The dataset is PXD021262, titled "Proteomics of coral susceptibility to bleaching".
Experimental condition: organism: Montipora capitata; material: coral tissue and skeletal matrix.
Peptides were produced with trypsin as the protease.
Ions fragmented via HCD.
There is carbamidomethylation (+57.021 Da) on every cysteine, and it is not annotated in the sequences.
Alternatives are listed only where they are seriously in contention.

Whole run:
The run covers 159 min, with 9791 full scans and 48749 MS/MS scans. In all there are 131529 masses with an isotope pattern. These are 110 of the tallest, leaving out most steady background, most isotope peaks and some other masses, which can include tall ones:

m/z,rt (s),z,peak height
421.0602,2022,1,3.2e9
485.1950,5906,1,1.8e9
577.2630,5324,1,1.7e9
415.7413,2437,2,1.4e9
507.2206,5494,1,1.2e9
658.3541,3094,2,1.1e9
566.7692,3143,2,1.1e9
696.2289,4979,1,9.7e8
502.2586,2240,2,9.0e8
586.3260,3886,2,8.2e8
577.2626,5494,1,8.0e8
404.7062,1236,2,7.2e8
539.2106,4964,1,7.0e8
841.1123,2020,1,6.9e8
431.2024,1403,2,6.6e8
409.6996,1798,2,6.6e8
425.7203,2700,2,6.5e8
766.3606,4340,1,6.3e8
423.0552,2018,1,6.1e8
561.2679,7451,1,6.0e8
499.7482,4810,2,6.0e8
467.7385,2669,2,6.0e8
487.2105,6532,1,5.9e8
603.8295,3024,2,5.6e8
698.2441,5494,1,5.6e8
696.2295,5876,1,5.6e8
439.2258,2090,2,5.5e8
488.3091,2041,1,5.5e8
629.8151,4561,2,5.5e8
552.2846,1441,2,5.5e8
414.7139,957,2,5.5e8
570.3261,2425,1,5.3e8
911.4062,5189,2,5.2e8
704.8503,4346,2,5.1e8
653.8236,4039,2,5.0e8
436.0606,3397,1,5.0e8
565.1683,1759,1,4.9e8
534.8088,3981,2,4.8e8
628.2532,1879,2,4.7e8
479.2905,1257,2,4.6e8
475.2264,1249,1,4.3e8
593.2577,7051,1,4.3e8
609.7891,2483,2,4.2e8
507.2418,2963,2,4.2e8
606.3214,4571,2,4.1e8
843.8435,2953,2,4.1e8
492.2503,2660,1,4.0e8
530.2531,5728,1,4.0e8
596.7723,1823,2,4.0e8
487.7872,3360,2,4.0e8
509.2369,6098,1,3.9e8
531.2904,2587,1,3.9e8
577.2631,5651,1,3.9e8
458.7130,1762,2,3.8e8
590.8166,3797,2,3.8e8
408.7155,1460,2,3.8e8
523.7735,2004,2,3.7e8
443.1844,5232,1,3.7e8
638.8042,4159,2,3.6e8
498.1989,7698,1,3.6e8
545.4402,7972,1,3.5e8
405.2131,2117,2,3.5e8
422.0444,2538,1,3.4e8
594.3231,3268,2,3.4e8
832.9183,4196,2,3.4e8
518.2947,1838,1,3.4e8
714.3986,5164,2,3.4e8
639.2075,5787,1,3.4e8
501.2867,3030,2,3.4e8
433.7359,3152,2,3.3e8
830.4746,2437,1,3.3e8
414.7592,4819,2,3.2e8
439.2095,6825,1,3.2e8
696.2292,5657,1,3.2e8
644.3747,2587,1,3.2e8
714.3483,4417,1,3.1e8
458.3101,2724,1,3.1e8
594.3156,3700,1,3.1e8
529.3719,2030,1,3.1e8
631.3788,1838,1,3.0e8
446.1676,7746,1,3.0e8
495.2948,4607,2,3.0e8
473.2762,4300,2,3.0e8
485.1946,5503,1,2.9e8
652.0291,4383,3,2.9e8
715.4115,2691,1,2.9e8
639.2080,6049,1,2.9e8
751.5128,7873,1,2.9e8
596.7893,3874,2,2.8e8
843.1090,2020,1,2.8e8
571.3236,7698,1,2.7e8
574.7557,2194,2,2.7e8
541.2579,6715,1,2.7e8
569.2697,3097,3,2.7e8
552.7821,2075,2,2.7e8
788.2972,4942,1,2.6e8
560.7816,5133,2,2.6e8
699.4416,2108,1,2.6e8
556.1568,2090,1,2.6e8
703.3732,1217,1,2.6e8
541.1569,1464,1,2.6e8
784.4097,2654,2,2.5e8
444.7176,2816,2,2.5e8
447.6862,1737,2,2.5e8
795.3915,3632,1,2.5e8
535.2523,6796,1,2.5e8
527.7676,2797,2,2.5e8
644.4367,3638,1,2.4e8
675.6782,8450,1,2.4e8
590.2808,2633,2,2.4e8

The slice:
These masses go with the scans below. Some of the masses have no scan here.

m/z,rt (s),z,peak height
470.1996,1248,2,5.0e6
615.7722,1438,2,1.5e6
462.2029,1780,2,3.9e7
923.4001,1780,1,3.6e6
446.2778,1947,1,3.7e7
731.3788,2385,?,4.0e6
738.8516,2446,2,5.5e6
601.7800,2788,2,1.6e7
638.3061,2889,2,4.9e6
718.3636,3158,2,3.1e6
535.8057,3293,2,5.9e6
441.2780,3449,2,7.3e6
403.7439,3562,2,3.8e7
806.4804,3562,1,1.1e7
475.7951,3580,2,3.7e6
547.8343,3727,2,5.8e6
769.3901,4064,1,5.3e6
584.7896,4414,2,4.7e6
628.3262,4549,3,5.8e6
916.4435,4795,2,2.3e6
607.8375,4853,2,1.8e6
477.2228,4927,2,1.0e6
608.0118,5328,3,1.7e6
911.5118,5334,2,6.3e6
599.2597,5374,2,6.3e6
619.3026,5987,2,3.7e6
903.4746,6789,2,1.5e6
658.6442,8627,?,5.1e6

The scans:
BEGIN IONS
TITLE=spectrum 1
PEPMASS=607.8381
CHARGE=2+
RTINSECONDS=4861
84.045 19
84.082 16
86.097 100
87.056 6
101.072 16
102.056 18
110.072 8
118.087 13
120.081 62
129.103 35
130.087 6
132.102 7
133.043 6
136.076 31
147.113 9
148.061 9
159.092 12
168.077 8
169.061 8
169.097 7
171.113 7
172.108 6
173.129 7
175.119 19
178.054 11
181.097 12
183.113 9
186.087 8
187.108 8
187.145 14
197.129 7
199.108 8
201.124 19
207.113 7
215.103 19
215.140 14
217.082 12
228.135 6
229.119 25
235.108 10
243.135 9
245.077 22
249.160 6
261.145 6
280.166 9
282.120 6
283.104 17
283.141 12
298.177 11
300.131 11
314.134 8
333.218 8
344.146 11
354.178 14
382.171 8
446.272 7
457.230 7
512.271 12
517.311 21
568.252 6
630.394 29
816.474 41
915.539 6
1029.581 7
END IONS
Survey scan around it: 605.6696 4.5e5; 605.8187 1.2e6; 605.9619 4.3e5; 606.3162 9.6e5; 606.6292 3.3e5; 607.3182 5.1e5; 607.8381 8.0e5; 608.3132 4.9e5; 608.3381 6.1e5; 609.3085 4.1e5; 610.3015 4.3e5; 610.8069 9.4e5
Fragment ions:
175.119  y1
446.272  y4
517.311  y5
630.394  y6
816.474  y7
915.539  y8
1029.581  y9
186.087  b2
300.131  b3
168.077  b2-H2O
169.061  b2-NH3
282.120  b3-H2O
283.104  b3-NH3
382.171  b4-NH3
568.252  b5-NH3
101.072  a1
84.045  immonium Q-NH3
86.097  immonium L/I
87.056  immonium N
159.092  immonium W
Suggested sequence: QGNVWLAAVTR (prob. 0.99)

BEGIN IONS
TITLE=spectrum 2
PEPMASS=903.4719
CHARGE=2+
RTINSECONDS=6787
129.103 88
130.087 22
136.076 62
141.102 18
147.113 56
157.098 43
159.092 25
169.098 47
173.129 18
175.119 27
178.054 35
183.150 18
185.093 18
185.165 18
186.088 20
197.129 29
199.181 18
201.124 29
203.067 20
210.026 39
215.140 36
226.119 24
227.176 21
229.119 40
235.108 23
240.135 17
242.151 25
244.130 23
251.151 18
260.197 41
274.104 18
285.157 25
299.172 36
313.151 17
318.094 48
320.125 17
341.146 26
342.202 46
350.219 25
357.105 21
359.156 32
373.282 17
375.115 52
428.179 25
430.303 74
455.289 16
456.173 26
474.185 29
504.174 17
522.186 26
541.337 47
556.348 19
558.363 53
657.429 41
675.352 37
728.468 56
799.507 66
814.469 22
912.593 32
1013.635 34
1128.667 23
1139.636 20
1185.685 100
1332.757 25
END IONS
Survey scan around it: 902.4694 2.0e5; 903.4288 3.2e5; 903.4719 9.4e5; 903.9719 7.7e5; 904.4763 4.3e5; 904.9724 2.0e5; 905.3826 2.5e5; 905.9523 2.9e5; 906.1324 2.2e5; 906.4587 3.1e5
Fragment ions:
147.113  y1
260.197  y2
373.282  y3
430.303  y4
558.363  y5
657.429  y6
728.468  y7
799.507  y8
912.593  y9
1013.635  y10
1128.667  y11
1185.685  y12
1332.757  y13
157.098  b2
244.130  b3
359.156  b4
474.185  b5
130.087  y1-NH3
541.337  y5-NH3
226.119  b3-H2O
341.146  b4-H2O
456.173  b5-H2O
129.103  a2
186.088  internal QG
197.129  internal TL-H2O
199.181  internal LL-CO
203.067  internal SD
215.140  internal TL
227.176  internal LL
242.151  internal AAV
274.104  internal GDT
285.157  internal VQG
299.172  internal AVQ
318.094  internal SDD
320.125  internal DFG
375.115  internal GSDD
Suggested sequence: VGSDDFGDTLAAVQGLLK (prob. 0.99)

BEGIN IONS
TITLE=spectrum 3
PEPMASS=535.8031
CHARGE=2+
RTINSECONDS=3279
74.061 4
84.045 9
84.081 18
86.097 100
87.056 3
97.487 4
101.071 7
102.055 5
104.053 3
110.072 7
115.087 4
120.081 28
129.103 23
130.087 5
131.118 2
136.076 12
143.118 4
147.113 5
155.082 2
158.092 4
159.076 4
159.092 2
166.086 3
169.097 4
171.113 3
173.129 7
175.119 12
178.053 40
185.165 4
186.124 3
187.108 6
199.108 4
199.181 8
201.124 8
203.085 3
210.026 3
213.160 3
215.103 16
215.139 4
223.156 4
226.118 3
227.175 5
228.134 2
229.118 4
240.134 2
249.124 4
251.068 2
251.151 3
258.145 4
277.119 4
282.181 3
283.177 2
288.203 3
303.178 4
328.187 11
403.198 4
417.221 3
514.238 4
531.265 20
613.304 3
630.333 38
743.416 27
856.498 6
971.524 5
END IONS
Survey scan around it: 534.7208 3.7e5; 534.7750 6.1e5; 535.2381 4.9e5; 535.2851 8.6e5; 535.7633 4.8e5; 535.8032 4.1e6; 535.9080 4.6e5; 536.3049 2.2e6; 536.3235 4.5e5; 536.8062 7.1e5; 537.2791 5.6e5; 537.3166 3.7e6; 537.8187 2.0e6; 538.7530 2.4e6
Fragment ions: none
Suggested sequence: none found

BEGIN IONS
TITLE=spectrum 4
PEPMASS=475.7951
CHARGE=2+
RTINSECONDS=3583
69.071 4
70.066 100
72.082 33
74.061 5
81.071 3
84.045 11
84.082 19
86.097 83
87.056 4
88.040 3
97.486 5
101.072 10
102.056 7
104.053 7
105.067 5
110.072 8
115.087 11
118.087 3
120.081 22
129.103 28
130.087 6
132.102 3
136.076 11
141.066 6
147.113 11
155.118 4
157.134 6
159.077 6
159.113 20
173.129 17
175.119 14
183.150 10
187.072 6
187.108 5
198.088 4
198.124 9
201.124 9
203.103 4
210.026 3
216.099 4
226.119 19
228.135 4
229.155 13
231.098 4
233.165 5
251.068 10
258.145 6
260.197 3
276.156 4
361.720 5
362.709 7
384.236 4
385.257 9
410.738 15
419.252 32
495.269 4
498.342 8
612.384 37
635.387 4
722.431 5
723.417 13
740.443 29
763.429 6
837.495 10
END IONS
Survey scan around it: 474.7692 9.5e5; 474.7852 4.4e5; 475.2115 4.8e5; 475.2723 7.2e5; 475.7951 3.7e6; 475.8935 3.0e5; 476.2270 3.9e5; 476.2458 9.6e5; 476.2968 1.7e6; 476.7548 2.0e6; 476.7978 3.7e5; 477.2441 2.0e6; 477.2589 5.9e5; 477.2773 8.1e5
Fragment ions:
132.102  y1
229.155  y2
385.257  y3
498.342  y4
612.384  y5
740.443  y6
837.495  y7
419.252  y7^2
722.431  b6
361.720  b6^2
723.417  y6-NH3
410.738  y7-NH3^2
183.150  a2
198.124  internal PQ-CO
226.119  internal PQ
228.135  internal NI
384.236  internal NIR
70.066  immonium P
84.045  immonium Q-NH3
86.097  immonium L/I
87.056  immonium N
101.072  immonium Q
Suggested sequence: LPQNIRPI (prob. 0.99)

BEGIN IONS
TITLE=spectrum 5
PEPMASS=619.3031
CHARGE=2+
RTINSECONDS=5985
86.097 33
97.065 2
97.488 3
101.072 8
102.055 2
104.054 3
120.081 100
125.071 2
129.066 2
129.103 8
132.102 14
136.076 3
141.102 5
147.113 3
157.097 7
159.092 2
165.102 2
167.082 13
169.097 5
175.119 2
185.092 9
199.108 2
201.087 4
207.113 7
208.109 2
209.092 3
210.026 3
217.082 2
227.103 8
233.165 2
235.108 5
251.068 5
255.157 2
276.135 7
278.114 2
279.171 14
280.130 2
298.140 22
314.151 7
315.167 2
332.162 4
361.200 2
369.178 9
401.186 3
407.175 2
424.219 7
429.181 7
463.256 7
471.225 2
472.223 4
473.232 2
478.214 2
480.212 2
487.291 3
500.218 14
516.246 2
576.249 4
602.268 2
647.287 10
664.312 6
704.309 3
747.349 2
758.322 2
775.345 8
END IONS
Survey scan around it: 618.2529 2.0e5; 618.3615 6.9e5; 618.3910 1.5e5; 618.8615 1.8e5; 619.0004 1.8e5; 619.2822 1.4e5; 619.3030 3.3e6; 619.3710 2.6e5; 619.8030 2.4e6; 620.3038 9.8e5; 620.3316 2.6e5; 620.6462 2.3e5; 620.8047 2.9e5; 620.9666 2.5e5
Fragment ions:
132.102  y1
279.171  y2
463.256  y4
169.097  b2
298.140  b3
369.178  b4
500.218  b5
647.287  b6
775.345  b7
280.130  b3-H2O
758.322  b7-NH3
141.102  a2
472.223  a5
747.349  a7
157.097  internal PS-CO
167.082  internal PS-H2O
185.092  internal PS
199.108  internal PE-CO
201.087  internal EA
207.113  internal SF-CO
209.092  internal PE-H2O
227.103  internal PE
235.108  internal SF
276.135  internal FQ
314.151  internal PSF-H2O
332.162  internal PSF
407.175  internal MFQ
429.181  internal PEAM
478.214  internal AMFQ
576.249  internal PEAMF
704.309  internal PEAMFQ
86.097  immonium L/I
101.072  immonium Q
102.055  immonium E
104.054  immonium M
120.081  immonium F
Suggested sequence: APEAMFQPSFL (prob. 0.99)

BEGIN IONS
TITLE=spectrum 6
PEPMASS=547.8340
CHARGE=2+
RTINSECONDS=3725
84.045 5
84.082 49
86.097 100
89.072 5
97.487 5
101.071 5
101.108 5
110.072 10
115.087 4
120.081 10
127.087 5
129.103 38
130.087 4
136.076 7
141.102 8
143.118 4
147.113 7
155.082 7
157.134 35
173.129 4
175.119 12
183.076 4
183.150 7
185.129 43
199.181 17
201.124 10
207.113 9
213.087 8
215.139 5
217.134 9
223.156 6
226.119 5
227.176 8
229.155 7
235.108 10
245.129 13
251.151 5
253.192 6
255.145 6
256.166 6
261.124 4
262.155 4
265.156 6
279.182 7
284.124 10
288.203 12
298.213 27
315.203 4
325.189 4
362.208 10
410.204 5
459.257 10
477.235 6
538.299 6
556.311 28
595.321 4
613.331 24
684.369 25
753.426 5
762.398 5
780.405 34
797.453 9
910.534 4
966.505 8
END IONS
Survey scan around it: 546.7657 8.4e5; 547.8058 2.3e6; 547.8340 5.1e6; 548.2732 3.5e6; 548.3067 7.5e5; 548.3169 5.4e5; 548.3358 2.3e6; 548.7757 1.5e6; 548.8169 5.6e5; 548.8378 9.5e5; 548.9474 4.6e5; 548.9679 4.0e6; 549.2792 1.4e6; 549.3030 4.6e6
Fragment ions:
147.113  y1
362.208  y4
459.257  y5
556.311  y6
613.331  y7
684.369  y8
797.453  y9
910.534  y10
185.129  b2
298.213  b3
129.103  y1-H2O
130.087  y1-NH3
538.299  y6-H2O
595.321  y7-H2O
157.134  a2
127.087  internal GP-CO
155.082  internal GP
199.181  internal IL-CO
226.119  internal AGP
227.176  internal IL
410.204  internal PPGTG
84.082  immonium K-NH3
86.097  immonium L/I
101.108  immonium K
Suggested sequence: AILLAGPPGTGK (prob. 0.99)

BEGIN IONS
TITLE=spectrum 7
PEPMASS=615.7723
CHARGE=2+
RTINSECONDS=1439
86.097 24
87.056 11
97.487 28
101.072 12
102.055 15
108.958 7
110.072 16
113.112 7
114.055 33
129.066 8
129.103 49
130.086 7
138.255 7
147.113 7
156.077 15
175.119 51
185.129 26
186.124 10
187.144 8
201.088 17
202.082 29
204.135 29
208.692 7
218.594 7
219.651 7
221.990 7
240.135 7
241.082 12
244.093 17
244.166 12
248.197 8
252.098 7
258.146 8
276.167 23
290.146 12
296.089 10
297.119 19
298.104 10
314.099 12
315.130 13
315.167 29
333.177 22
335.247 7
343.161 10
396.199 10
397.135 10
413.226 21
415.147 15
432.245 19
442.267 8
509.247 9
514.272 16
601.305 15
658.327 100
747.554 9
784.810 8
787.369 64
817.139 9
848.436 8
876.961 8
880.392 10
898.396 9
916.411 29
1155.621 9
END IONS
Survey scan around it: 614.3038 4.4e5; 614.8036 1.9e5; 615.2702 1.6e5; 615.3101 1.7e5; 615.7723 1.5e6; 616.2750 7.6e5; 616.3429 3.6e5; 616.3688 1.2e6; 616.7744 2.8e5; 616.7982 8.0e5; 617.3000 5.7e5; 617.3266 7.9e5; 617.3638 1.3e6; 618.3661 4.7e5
Fragment ions:
175.119  y1
276.167  y2
413.226  y3
514.272  y4
601.305  y5
658.327  y6
787.369  y7
916.411  y8
114.055  b1
201.088  b2
315.130  b3
396.199  y3-NH3
898.396  y8-H2O
297.119  b3-H2O
298.104  b3-NH3
202.082  internal SN
244.093  internal NE
87.056  immonium N
102.055  immonium E
110.072  immonium H
Suggested sequence: (ac)-ASNEEGSTHTR (prob. 0.99)

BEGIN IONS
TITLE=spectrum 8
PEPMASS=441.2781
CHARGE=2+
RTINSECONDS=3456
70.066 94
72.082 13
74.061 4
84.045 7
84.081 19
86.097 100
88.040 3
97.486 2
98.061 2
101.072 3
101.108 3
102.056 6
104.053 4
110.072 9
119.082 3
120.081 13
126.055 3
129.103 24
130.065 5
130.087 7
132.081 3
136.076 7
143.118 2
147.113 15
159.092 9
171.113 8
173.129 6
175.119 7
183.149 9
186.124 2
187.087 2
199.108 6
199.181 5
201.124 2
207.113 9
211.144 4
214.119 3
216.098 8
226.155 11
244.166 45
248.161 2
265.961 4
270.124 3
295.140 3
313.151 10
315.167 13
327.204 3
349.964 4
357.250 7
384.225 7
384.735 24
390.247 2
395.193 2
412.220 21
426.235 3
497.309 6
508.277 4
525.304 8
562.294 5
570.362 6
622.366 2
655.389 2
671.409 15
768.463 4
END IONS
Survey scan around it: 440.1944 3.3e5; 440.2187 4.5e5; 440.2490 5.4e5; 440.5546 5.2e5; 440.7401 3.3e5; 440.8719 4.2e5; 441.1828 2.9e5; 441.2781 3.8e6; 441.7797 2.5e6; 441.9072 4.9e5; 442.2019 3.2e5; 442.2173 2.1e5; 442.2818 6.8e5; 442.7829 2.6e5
Fragment ions:
147.113  y1
244.166  y2
357.250  y3
570.362  y5
671.409  y6
768.463  y7
384.735  y7^2
211.144  b2
426.235  b4
525.304  b5
129.103  y1-H2O
130.087  y1-NH3
226.155  y2-H2O
327.204  y6-H2O^2
508.277  b5-NH3
183.149  a2
497.309  a5
171.113  internal PT-CO
186.124  internal NV-CO
199.108  internal PT
214.119  internal NV
216.098  internal TN
295.140  internal PTN-H2O
313.151  internal PTN
315.167  internal TNV
412.220  internal PTNV
70.066  immonium P
72.082  immonium V
74.061  immonium T
84.081  immonium K-NH3
86.097  immonium L/I
101.108  immonium K
Suggested sequence: LPTNVIPK (prob. 0.50) / LTPNVIPK (prob. 0.25)
The order of two neighbouring residues is in doubt.

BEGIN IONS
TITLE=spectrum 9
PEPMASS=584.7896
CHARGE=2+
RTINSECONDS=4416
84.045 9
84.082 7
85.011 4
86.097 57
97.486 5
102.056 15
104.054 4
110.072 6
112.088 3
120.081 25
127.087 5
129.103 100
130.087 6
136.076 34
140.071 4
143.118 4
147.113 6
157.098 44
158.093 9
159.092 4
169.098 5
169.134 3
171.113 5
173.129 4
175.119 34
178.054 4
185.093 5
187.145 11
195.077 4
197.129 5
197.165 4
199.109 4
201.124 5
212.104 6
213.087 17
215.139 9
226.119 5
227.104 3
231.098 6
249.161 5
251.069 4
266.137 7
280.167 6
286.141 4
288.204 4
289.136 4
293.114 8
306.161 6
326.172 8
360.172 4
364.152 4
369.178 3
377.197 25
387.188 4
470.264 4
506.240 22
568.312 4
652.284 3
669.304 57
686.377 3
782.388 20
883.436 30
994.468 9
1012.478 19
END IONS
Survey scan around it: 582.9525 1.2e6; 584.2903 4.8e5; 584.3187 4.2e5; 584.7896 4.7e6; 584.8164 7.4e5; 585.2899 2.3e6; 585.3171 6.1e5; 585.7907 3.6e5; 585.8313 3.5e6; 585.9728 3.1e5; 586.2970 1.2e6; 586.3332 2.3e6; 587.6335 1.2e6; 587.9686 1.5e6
Fragment ions:
175.119  y1
306.161  y2
377.197  y3
506.240  y4
669.304  y5
782.388  y6
883.436  y7
1012.478  y8
157.098  b2
286.141  b3
387.188  b4
158.093  y1-NH3
289.136  y2-NH3
360.172  y3-NH3
369.178  b4-H2O
129.103  a2
187.145  internal TL-CO
197.129  internal TL-H2O
213.087  internal ET-H2O
215.139  internal TL
231.098  internal ET
293.114  internal YE
364.152  internal YEA
84.045  immonium E-H2O
86.097  immonium L/I
102.056  immonium E
104.054  immonium M
112.088  immonium R-NH3
136.076  immonium Y
Suggested sequence: GVETLYEAMR (prob. 0.99)

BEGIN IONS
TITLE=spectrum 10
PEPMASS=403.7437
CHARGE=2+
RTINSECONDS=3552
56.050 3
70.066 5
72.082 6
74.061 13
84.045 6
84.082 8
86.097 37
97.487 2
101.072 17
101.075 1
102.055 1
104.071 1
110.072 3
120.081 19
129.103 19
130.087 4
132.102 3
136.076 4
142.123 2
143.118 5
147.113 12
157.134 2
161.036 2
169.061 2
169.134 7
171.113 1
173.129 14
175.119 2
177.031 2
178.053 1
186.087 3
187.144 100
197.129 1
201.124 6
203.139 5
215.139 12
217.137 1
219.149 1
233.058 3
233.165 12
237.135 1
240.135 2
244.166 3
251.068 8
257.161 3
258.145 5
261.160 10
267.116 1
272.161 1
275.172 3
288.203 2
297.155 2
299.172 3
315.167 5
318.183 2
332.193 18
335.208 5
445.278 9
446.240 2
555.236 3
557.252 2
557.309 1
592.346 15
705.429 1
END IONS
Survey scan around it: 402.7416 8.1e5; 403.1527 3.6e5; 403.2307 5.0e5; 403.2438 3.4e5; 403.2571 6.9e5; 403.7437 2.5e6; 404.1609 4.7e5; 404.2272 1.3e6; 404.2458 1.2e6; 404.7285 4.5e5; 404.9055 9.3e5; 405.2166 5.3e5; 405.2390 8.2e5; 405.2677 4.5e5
Fragment ions:
147.113  y1
275.172  y2
332.193  y3
445.278  y4
592.346  y5
705.429  y6
215.139  b2
129.103  y1-H2O
130.087  y1-NH3
257.161  y2-H2O
258.145  y2-NH3
315.167  y3-NH3
197.129  b2-H2O
74.061  a1
187.144  a2
143.118  internal LG-CO
171.113  internal LG
186.087  internal GQ
233.165  internal LF-CO
261.160  internal LF
299.172  internal LGQ
318.183  internal FLG
446.240  internal FLGQ
84.045  immonium Q-NH3
84.082  immonium K-NH3
86.097  immonium L/I
101.072  immonium Q
120.081  immonium F
Suggested sequence: TLFLGQK (prob. 0.99)

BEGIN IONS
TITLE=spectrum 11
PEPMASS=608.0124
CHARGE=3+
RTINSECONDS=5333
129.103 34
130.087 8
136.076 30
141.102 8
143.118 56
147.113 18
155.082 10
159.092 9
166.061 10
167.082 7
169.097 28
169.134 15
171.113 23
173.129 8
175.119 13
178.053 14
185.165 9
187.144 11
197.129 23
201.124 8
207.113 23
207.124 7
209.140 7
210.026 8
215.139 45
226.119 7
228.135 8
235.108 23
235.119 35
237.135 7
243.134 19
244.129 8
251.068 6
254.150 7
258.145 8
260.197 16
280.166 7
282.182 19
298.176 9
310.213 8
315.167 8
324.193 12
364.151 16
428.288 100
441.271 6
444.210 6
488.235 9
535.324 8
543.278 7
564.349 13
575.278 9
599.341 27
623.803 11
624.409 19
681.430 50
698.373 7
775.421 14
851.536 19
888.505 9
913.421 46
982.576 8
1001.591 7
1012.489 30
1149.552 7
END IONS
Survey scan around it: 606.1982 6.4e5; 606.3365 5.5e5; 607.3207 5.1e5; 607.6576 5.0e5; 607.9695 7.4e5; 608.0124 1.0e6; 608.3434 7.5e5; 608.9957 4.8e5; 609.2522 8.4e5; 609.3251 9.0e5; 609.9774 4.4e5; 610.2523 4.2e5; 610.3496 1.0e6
Fragment ions:
147.113  y1
260.197  y2
428.288  y4
624.409  y6
681.430  y7
851.536  y9
982.576  y10
171.113  b2
258.145  b3
315.167  b4
543.278  b6
129.103  y1-H2O
130.087  y1-NH3
143.118  a2
226.119  internal VSG-H2O
228.135  internal GIG
244.129  internal VSG
254.150  internal GPV
280.166  internal PSI-H2O
282.182  internal PAI
298.176  internal PSI
Suggested sequence: AVSGVEPSIMGIGPVPAIK (prob. 0.99)

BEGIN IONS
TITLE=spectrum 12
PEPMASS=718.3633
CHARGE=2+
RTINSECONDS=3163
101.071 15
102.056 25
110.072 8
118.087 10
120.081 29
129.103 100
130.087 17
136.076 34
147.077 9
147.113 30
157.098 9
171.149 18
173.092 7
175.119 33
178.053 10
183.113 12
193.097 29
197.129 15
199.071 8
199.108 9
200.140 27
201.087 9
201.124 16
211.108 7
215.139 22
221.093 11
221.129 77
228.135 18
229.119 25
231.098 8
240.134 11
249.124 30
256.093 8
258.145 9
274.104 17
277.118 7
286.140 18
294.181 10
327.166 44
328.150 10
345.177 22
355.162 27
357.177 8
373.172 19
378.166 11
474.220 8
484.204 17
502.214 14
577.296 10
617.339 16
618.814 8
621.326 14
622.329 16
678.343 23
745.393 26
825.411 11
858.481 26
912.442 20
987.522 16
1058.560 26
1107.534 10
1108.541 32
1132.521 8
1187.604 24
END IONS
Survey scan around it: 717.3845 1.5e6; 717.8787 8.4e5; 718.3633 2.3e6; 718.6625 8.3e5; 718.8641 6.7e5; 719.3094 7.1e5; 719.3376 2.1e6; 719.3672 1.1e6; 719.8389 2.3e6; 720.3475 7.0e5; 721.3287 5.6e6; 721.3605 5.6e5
Fragment ions:
175.119  y1
617.339  y5
745.393  y6
858.481  y7
987.522  y8
1058.560  y9
1187.604  y10
249.124  b2
378.166  b3
221.129  a2
101.071  immonium Q
102.056  immonium E
120.081  immonium F
Suggested sequence: TFEAEIQANKER (prob. 0.99)

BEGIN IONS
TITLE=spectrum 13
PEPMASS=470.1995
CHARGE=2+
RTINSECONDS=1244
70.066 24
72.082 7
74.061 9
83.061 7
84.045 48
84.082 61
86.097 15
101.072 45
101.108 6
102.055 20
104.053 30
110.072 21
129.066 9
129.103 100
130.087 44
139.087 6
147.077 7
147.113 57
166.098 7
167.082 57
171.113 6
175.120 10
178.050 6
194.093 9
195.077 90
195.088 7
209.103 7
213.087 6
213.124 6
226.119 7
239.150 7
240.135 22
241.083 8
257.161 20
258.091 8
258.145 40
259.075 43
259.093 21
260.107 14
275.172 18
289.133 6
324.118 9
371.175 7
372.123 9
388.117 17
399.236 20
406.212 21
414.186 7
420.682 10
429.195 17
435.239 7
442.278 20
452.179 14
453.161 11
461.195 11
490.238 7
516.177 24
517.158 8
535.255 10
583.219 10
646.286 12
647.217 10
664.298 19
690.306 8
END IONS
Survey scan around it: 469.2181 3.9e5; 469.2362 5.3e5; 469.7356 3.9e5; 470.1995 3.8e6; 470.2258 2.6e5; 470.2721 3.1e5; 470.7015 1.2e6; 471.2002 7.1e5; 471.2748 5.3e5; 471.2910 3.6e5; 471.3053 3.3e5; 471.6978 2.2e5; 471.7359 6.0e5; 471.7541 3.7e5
Fragment ions:
147.113  y1
275.172  y2
406.212  y3
535.255  y4
664.298  y5
129.103  y1-H2O
130.087  y1-NH3
257.161  y2-H2O
258.145  y2-NH3
646.286  y5-H2O
258.091  b2-H2O
259.075  b2-NH3
388.117  b3-NH3
516.177  b4-H2O
517.158  b4-NH3
647.217  b5-H2O
101.072  a1
461.195  precursor-H2O^2
84.045  immonium E-H2O
84.082  immonium K-NH3
101.108  immonium K
102.055  immonium E
104.053  immonium M
Suggested sequence: QM(ox)EEMQK (prob. 0.99)

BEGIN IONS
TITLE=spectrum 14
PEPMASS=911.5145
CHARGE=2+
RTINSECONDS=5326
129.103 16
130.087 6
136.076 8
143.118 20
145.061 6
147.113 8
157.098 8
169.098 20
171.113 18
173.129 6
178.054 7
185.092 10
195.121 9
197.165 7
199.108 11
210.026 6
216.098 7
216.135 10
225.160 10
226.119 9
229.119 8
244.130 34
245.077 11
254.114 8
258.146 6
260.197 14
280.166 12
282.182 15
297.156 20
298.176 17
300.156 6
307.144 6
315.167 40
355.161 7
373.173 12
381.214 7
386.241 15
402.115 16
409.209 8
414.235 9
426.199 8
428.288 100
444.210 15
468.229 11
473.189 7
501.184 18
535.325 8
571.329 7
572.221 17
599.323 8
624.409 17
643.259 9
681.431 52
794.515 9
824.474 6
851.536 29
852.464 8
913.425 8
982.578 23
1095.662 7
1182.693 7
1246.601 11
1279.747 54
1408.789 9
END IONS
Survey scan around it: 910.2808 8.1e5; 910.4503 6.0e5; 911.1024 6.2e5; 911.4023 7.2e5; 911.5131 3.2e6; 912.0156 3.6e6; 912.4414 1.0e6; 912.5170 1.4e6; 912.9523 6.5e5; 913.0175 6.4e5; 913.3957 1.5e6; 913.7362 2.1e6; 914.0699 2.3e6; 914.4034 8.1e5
Same neutral mass as scan 11, in a different charge state and at about the same time. The peaks in common include that scan's b4, y1, y2, y4, y6, y7, y9 and y10.
Fragment ions:
147.113  y1
260.197  y2
428.288  y4
624.409  y6
681.431  y7
794.515  y8
851.536  y9
982.578  y10
1095.662  y11
1182.693  y12
1279.747  y13
1408.789  y14
171.113  b2
258.146  b3
315.167  b4
414.235  b5
129.103  y1-H2O
130.087  y1-NH3
297.156  b4-H2O
143.118  a2
386.241  a5
145.061  internal SG
157.098  internal GV
169.098  internal PA
185.092  internal PS
226.119  internal VSG-H2O
229.119  internal VE
244.130  internal VSG
280.166  internal PSI-H2O
282.182  internal PAI
298.176  internal PSI
373.173  internal SGVE
599.323  internal PSIMGI
Suggested sequence: AVSGVEPSIMGIGPVPAIK (prob. 0.99)

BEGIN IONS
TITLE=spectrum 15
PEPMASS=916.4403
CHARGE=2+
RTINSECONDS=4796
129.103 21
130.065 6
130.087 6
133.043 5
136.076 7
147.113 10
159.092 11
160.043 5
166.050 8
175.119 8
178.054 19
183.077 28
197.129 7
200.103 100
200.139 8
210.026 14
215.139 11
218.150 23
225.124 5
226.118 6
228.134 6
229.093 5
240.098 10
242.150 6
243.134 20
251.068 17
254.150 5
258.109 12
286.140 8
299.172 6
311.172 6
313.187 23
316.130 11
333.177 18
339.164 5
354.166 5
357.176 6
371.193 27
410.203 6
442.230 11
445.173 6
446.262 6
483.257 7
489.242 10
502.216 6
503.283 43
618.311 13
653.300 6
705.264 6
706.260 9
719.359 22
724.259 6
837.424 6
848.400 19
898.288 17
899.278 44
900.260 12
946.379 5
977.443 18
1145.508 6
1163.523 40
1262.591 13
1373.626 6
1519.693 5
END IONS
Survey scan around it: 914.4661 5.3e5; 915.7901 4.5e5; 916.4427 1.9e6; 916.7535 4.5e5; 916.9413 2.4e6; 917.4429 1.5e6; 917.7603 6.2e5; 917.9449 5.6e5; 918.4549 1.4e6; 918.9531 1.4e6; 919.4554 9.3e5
Fragment ions:
147.113  y1
218.150  y2
333.177  y3
446.262  y4
503.283  y5
618.311  y6
719.359  y7
848.400  y8
977.443  y9
1163.523  y10
1262.591  y11
1519.693  y13
200.103  b2
313.187  b3
442.230  b4
129.103  y1-H2O
130.087  y1-NH3
200.139  y2-H2O
1145.508  y10-H2O
1373.626  y12-NH3
183.077  b2-NH3
837.424  b7-H2O
215.139  internal LE-CO
225.124  internal LE-H2O
228.134  internal QV
240.098  internal EQ-H2O
242.150  internal QL
243.134  internal LE
258.109  internal EQ
286.140  internal DGL
316.130  internal WE
339.164  internal EQV-H2O
357.176  internal EQV
371.193  internal QLE
445.173  internal WEE
159.092  immonium W
Suggested sequence: AQLEQVWEETDGLDAK (prob. 0.99)

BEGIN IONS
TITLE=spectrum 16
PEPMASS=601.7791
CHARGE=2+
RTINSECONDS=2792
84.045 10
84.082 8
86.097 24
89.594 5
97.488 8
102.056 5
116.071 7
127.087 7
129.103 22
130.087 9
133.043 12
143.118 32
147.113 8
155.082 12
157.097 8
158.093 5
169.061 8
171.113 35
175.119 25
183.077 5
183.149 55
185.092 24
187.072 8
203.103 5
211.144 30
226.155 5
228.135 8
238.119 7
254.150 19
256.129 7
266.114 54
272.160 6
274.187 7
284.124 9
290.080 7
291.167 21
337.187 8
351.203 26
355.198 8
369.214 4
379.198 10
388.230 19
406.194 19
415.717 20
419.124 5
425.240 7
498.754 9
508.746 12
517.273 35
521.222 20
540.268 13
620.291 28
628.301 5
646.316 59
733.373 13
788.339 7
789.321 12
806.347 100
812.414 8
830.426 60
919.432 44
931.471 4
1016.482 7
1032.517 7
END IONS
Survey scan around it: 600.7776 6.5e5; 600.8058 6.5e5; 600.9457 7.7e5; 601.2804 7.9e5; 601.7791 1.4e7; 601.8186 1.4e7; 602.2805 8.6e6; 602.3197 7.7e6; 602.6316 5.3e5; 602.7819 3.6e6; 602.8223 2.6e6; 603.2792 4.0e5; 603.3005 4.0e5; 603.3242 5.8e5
Fragment ions: none
Suggested sequence: unknown

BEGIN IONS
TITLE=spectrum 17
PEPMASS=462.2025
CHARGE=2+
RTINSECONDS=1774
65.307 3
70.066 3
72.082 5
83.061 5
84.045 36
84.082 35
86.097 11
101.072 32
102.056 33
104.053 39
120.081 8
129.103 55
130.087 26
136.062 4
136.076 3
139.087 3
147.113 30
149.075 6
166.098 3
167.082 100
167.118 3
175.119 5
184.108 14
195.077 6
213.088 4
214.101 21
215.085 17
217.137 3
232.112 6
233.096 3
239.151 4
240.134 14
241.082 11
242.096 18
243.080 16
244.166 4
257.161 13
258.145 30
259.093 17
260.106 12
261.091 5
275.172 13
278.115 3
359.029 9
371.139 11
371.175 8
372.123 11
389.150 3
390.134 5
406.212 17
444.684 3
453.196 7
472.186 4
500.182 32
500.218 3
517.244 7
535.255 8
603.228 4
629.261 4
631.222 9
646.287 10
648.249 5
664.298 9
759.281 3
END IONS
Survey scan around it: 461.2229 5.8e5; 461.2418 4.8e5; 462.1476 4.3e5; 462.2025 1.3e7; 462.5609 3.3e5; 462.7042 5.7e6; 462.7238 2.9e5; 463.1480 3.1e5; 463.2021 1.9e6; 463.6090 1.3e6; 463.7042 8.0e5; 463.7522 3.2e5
Compared with scan 13, the neutral mass is about 15.99 Da lighter. Recurring here: scan 13's y1, y2, y3, y4 and y5.
Fragment ions:
147.113  y1
275.172  y2
406.212  y3
535.255  y4
664.298  y5
260.106  b2
389.150  b3
129.103  y1-H2O
130.087  y1-NH3
257.161  y2-H2O
258.145  y2-NH3
517.244  y4-H2O
646.287  y5-H2O
242.096  b2-H2O
243.080  b2-NH3
371.139  b3-H2O
372.123  b3-NH3
500.182  b4-H2O
631.222  b5-H2O
759.281  b6-H2O
101.072  a1
232.112  a2
453.196  precursor-H2O^2
233.096  internal ME-CO
241.082  internal EE-H2O
259.093  internal EE
261.091  internal ME
390.134  internal MEE
84.045  immonium E-H2O
84.082  immonium K-NH3
102.056  immonium E
104.053  immonium M
Suggested sequence: QMEEMQK (prob. 0.99)

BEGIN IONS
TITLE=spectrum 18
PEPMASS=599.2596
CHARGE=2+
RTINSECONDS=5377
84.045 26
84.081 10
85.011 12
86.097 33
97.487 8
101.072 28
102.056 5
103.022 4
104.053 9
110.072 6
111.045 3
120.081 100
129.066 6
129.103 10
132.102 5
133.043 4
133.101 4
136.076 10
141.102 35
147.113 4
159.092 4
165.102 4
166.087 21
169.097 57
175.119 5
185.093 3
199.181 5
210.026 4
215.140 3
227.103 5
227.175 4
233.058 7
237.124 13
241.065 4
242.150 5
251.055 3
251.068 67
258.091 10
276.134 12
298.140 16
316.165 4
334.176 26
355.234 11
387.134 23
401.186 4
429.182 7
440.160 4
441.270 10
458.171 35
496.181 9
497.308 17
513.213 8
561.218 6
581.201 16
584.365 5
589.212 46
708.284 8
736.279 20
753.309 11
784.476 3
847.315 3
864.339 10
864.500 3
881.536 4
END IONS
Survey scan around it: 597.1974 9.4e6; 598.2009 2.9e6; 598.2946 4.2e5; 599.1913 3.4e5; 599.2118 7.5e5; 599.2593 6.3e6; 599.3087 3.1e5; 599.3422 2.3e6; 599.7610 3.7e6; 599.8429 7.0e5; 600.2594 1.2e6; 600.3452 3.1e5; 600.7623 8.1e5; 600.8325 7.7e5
Fragment ions:
166.087  y1
237.124  y2
334.176  y3
258.091  b2
387.134  b3
458.171  b4
589.212  b5
736.279  b6
864.339  b7
316.165  y3-H2O
440.160  b4-H2O
847.315  b7-NH3
133.043  a1
561.218  a5
708.284  a6
298.140  internal PEA
429.182  internal PEAM
84.045  immonium E-H2O
101.072  immonium Q
102.056  immonium E
104.053  immonium M
120.081  immonium F
Suggested sequence: CPEAMFQPAF (prob. 0.99)

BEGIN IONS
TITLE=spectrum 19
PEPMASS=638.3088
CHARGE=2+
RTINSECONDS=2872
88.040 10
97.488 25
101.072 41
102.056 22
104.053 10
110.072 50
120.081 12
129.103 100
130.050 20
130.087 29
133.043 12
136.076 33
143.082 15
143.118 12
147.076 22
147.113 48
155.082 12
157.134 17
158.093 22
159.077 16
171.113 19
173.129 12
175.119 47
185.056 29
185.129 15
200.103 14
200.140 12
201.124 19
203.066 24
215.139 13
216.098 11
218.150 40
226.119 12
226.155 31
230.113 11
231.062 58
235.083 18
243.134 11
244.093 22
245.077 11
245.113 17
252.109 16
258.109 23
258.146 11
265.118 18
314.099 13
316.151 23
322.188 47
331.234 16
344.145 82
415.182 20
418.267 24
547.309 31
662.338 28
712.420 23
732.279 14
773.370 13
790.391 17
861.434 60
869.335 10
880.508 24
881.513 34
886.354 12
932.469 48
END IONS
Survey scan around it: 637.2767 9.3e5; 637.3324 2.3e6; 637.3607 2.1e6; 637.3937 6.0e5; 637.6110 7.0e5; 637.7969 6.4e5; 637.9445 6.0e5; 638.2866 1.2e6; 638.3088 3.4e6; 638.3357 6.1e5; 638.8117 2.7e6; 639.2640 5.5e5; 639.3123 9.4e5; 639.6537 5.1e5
Fragment ions:
147.113  y1
218.150  y2
331.234  y3
418.267  y4
547.309  y5
662.338  y6
790.391  y7
861.434  y8
932.469  y9
231.062  b2
344.145  b3
415.182  b4
129.103  y1-H2O
130.087  y1-NH3
200.140  y2-H2O
201.124  y2-NH3
773.370  y7-NH3
88.040  a1
203.066  a2
316.151  a3
101.072  immonium Q
102.056  immonium E
Suggested sequence: DDLAAQDESIAK (prob. 0.99)

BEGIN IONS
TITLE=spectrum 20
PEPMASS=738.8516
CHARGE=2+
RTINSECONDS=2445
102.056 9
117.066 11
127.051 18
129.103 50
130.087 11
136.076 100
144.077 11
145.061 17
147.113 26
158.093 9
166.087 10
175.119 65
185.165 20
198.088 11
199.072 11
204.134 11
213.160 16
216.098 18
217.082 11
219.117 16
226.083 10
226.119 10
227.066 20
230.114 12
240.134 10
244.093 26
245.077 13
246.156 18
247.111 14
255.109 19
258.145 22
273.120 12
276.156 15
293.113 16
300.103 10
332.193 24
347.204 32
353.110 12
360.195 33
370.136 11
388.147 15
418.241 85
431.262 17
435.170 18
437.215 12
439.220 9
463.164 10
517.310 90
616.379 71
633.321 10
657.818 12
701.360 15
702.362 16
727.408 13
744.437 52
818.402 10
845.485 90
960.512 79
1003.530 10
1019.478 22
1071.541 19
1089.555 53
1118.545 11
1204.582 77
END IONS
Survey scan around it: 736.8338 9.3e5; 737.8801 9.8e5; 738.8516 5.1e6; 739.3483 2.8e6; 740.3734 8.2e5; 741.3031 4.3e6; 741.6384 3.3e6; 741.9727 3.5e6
Fragment ions:
175.119  y1
246.156  y2
347.204  y3
418.241  y4
517.310  y5
616.379  y6
744.437  y7
845.485  y8
960.512  y9
1089.555  y10
1204.582  y11
145.061  b2
273.120  b3
388.147  b4
158.093  y1-NH3
727.408  y7-NH3
1071.541  y10-H2O
657.818  y12-H2O^2
127.051  b2-H2O
255.109  b3-H2O
370.136  b4-H2O
117.066  a2
198.088  internal SQ-H2O
199.072  internal DT-H2O
216.098  internal SQ
217.082  internal DT
227.066  internal DE-H2O
230.114  internal TQ
244.093  internal QD
245.077  internal DE
102.056  immonium E
Suggested sequence: GSQDEDTQVVATAR (prob. 0.99)

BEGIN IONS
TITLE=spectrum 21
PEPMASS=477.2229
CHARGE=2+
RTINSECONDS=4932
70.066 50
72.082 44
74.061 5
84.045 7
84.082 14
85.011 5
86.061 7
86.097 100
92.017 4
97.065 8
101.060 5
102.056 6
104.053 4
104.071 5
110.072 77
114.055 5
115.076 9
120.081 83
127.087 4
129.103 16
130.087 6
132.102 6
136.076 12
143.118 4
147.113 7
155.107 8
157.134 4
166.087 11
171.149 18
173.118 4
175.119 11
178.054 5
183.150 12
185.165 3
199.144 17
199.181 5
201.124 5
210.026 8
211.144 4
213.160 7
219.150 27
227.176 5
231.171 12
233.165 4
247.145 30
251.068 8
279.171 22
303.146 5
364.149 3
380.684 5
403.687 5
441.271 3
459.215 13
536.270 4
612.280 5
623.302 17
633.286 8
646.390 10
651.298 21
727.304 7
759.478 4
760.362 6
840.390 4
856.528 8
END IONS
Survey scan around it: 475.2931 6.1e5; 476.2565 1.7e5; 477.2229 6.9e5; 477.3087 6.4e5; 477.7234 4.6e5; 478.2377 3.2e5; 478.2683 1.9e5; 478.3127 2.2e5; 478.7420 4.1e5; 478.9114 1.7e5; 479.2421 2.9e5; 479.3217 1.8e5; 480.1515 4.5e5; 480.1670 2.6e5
Fragment ions: none
Suggested sequence: no peptide assigned

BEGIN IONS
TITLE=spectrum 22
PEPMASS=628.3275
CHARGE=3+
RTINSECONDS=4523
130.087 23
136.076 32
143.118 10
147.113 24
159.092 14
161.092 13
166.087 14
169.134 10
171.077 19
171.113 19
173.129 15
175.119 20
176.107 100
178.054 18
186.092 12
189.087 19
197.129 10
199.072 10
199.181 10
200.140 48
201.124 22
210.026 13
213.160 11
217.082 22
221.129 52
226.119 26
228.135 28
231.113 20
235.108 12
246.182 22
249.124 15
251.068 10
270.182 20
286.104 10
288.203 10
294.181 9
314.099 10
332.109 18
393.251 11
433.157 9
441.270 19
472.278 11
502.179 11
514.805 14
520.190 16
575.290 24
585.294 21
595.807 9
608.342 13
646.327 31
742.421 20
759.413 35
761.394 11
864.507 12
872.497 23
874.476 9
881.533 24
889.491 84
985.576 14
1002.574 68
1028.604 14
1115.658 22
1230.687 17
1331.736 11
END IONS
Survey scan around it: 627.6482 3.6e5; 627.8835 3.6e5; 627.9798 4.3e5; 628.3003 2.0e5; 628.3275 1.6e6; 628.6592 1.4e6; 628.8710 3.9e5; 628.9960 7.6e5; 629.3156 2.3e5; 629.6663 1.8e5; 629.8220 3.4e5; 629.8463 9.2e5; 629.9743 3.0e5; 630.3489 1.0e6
Fragment ions:
147.113  y1
246.182  y2
472.278  y4
742.421  y6
889.491  y7
1002.574  y8
1115.658  y9
1230.687  y10
1331.736  y11
249.124  b2
130.087  y1-NH3
231.113  b2-H2O
221.129  a2
314.099  internal DTD-H2O
332.109  internal DTD
433.157  internal TDTD
Suggested sequence: FTSTDTDIIFNRPEVK (prob. 0.99)

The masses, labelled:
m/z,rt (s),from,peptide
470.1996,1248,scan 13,QM(ox)EEMQK
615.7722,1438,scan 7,(ac)-ASNEEGSTHTR
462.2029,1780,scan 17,QMEEMQK
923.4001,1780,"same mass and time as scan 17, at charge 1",QMEEMQK
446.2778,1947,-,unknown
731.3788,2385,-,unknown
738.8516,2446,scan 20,GSQDEDTQVVATAR
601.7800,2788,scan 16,unknown
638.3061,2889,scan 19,DDLAAQDESIAK
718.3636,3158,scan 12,TFEAEIQANKER
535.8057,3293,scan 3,unknown
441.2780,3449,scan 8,LPTNVIPK (only a guess)
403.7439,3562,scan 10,TLFLGQK
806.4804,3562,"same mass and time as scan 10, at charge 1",TLFLGQK
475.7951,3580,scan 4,LPQNIRPI
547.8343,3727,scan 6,AILLAGPPGTGK
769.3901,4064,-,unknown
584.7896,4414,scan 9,GVETLYEAMR
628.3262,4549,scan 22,FTSTDTDIIFNRPEVK
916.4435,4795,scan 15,AQLEQVWEETDGLDAK
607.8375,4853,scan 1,QGNVWLAAVTR
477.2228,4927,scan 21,unknown
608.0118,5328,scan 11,AVSGVEPSIMGIGPVPAIK
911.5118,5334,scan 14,AVSGVEPSIMGIGPVPAIK
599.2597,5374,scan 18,CPEAMFQPAF
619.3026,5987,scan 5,APEAMFQPSFL
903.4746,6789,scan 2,VGSDDFGDTLAAVQGLLK
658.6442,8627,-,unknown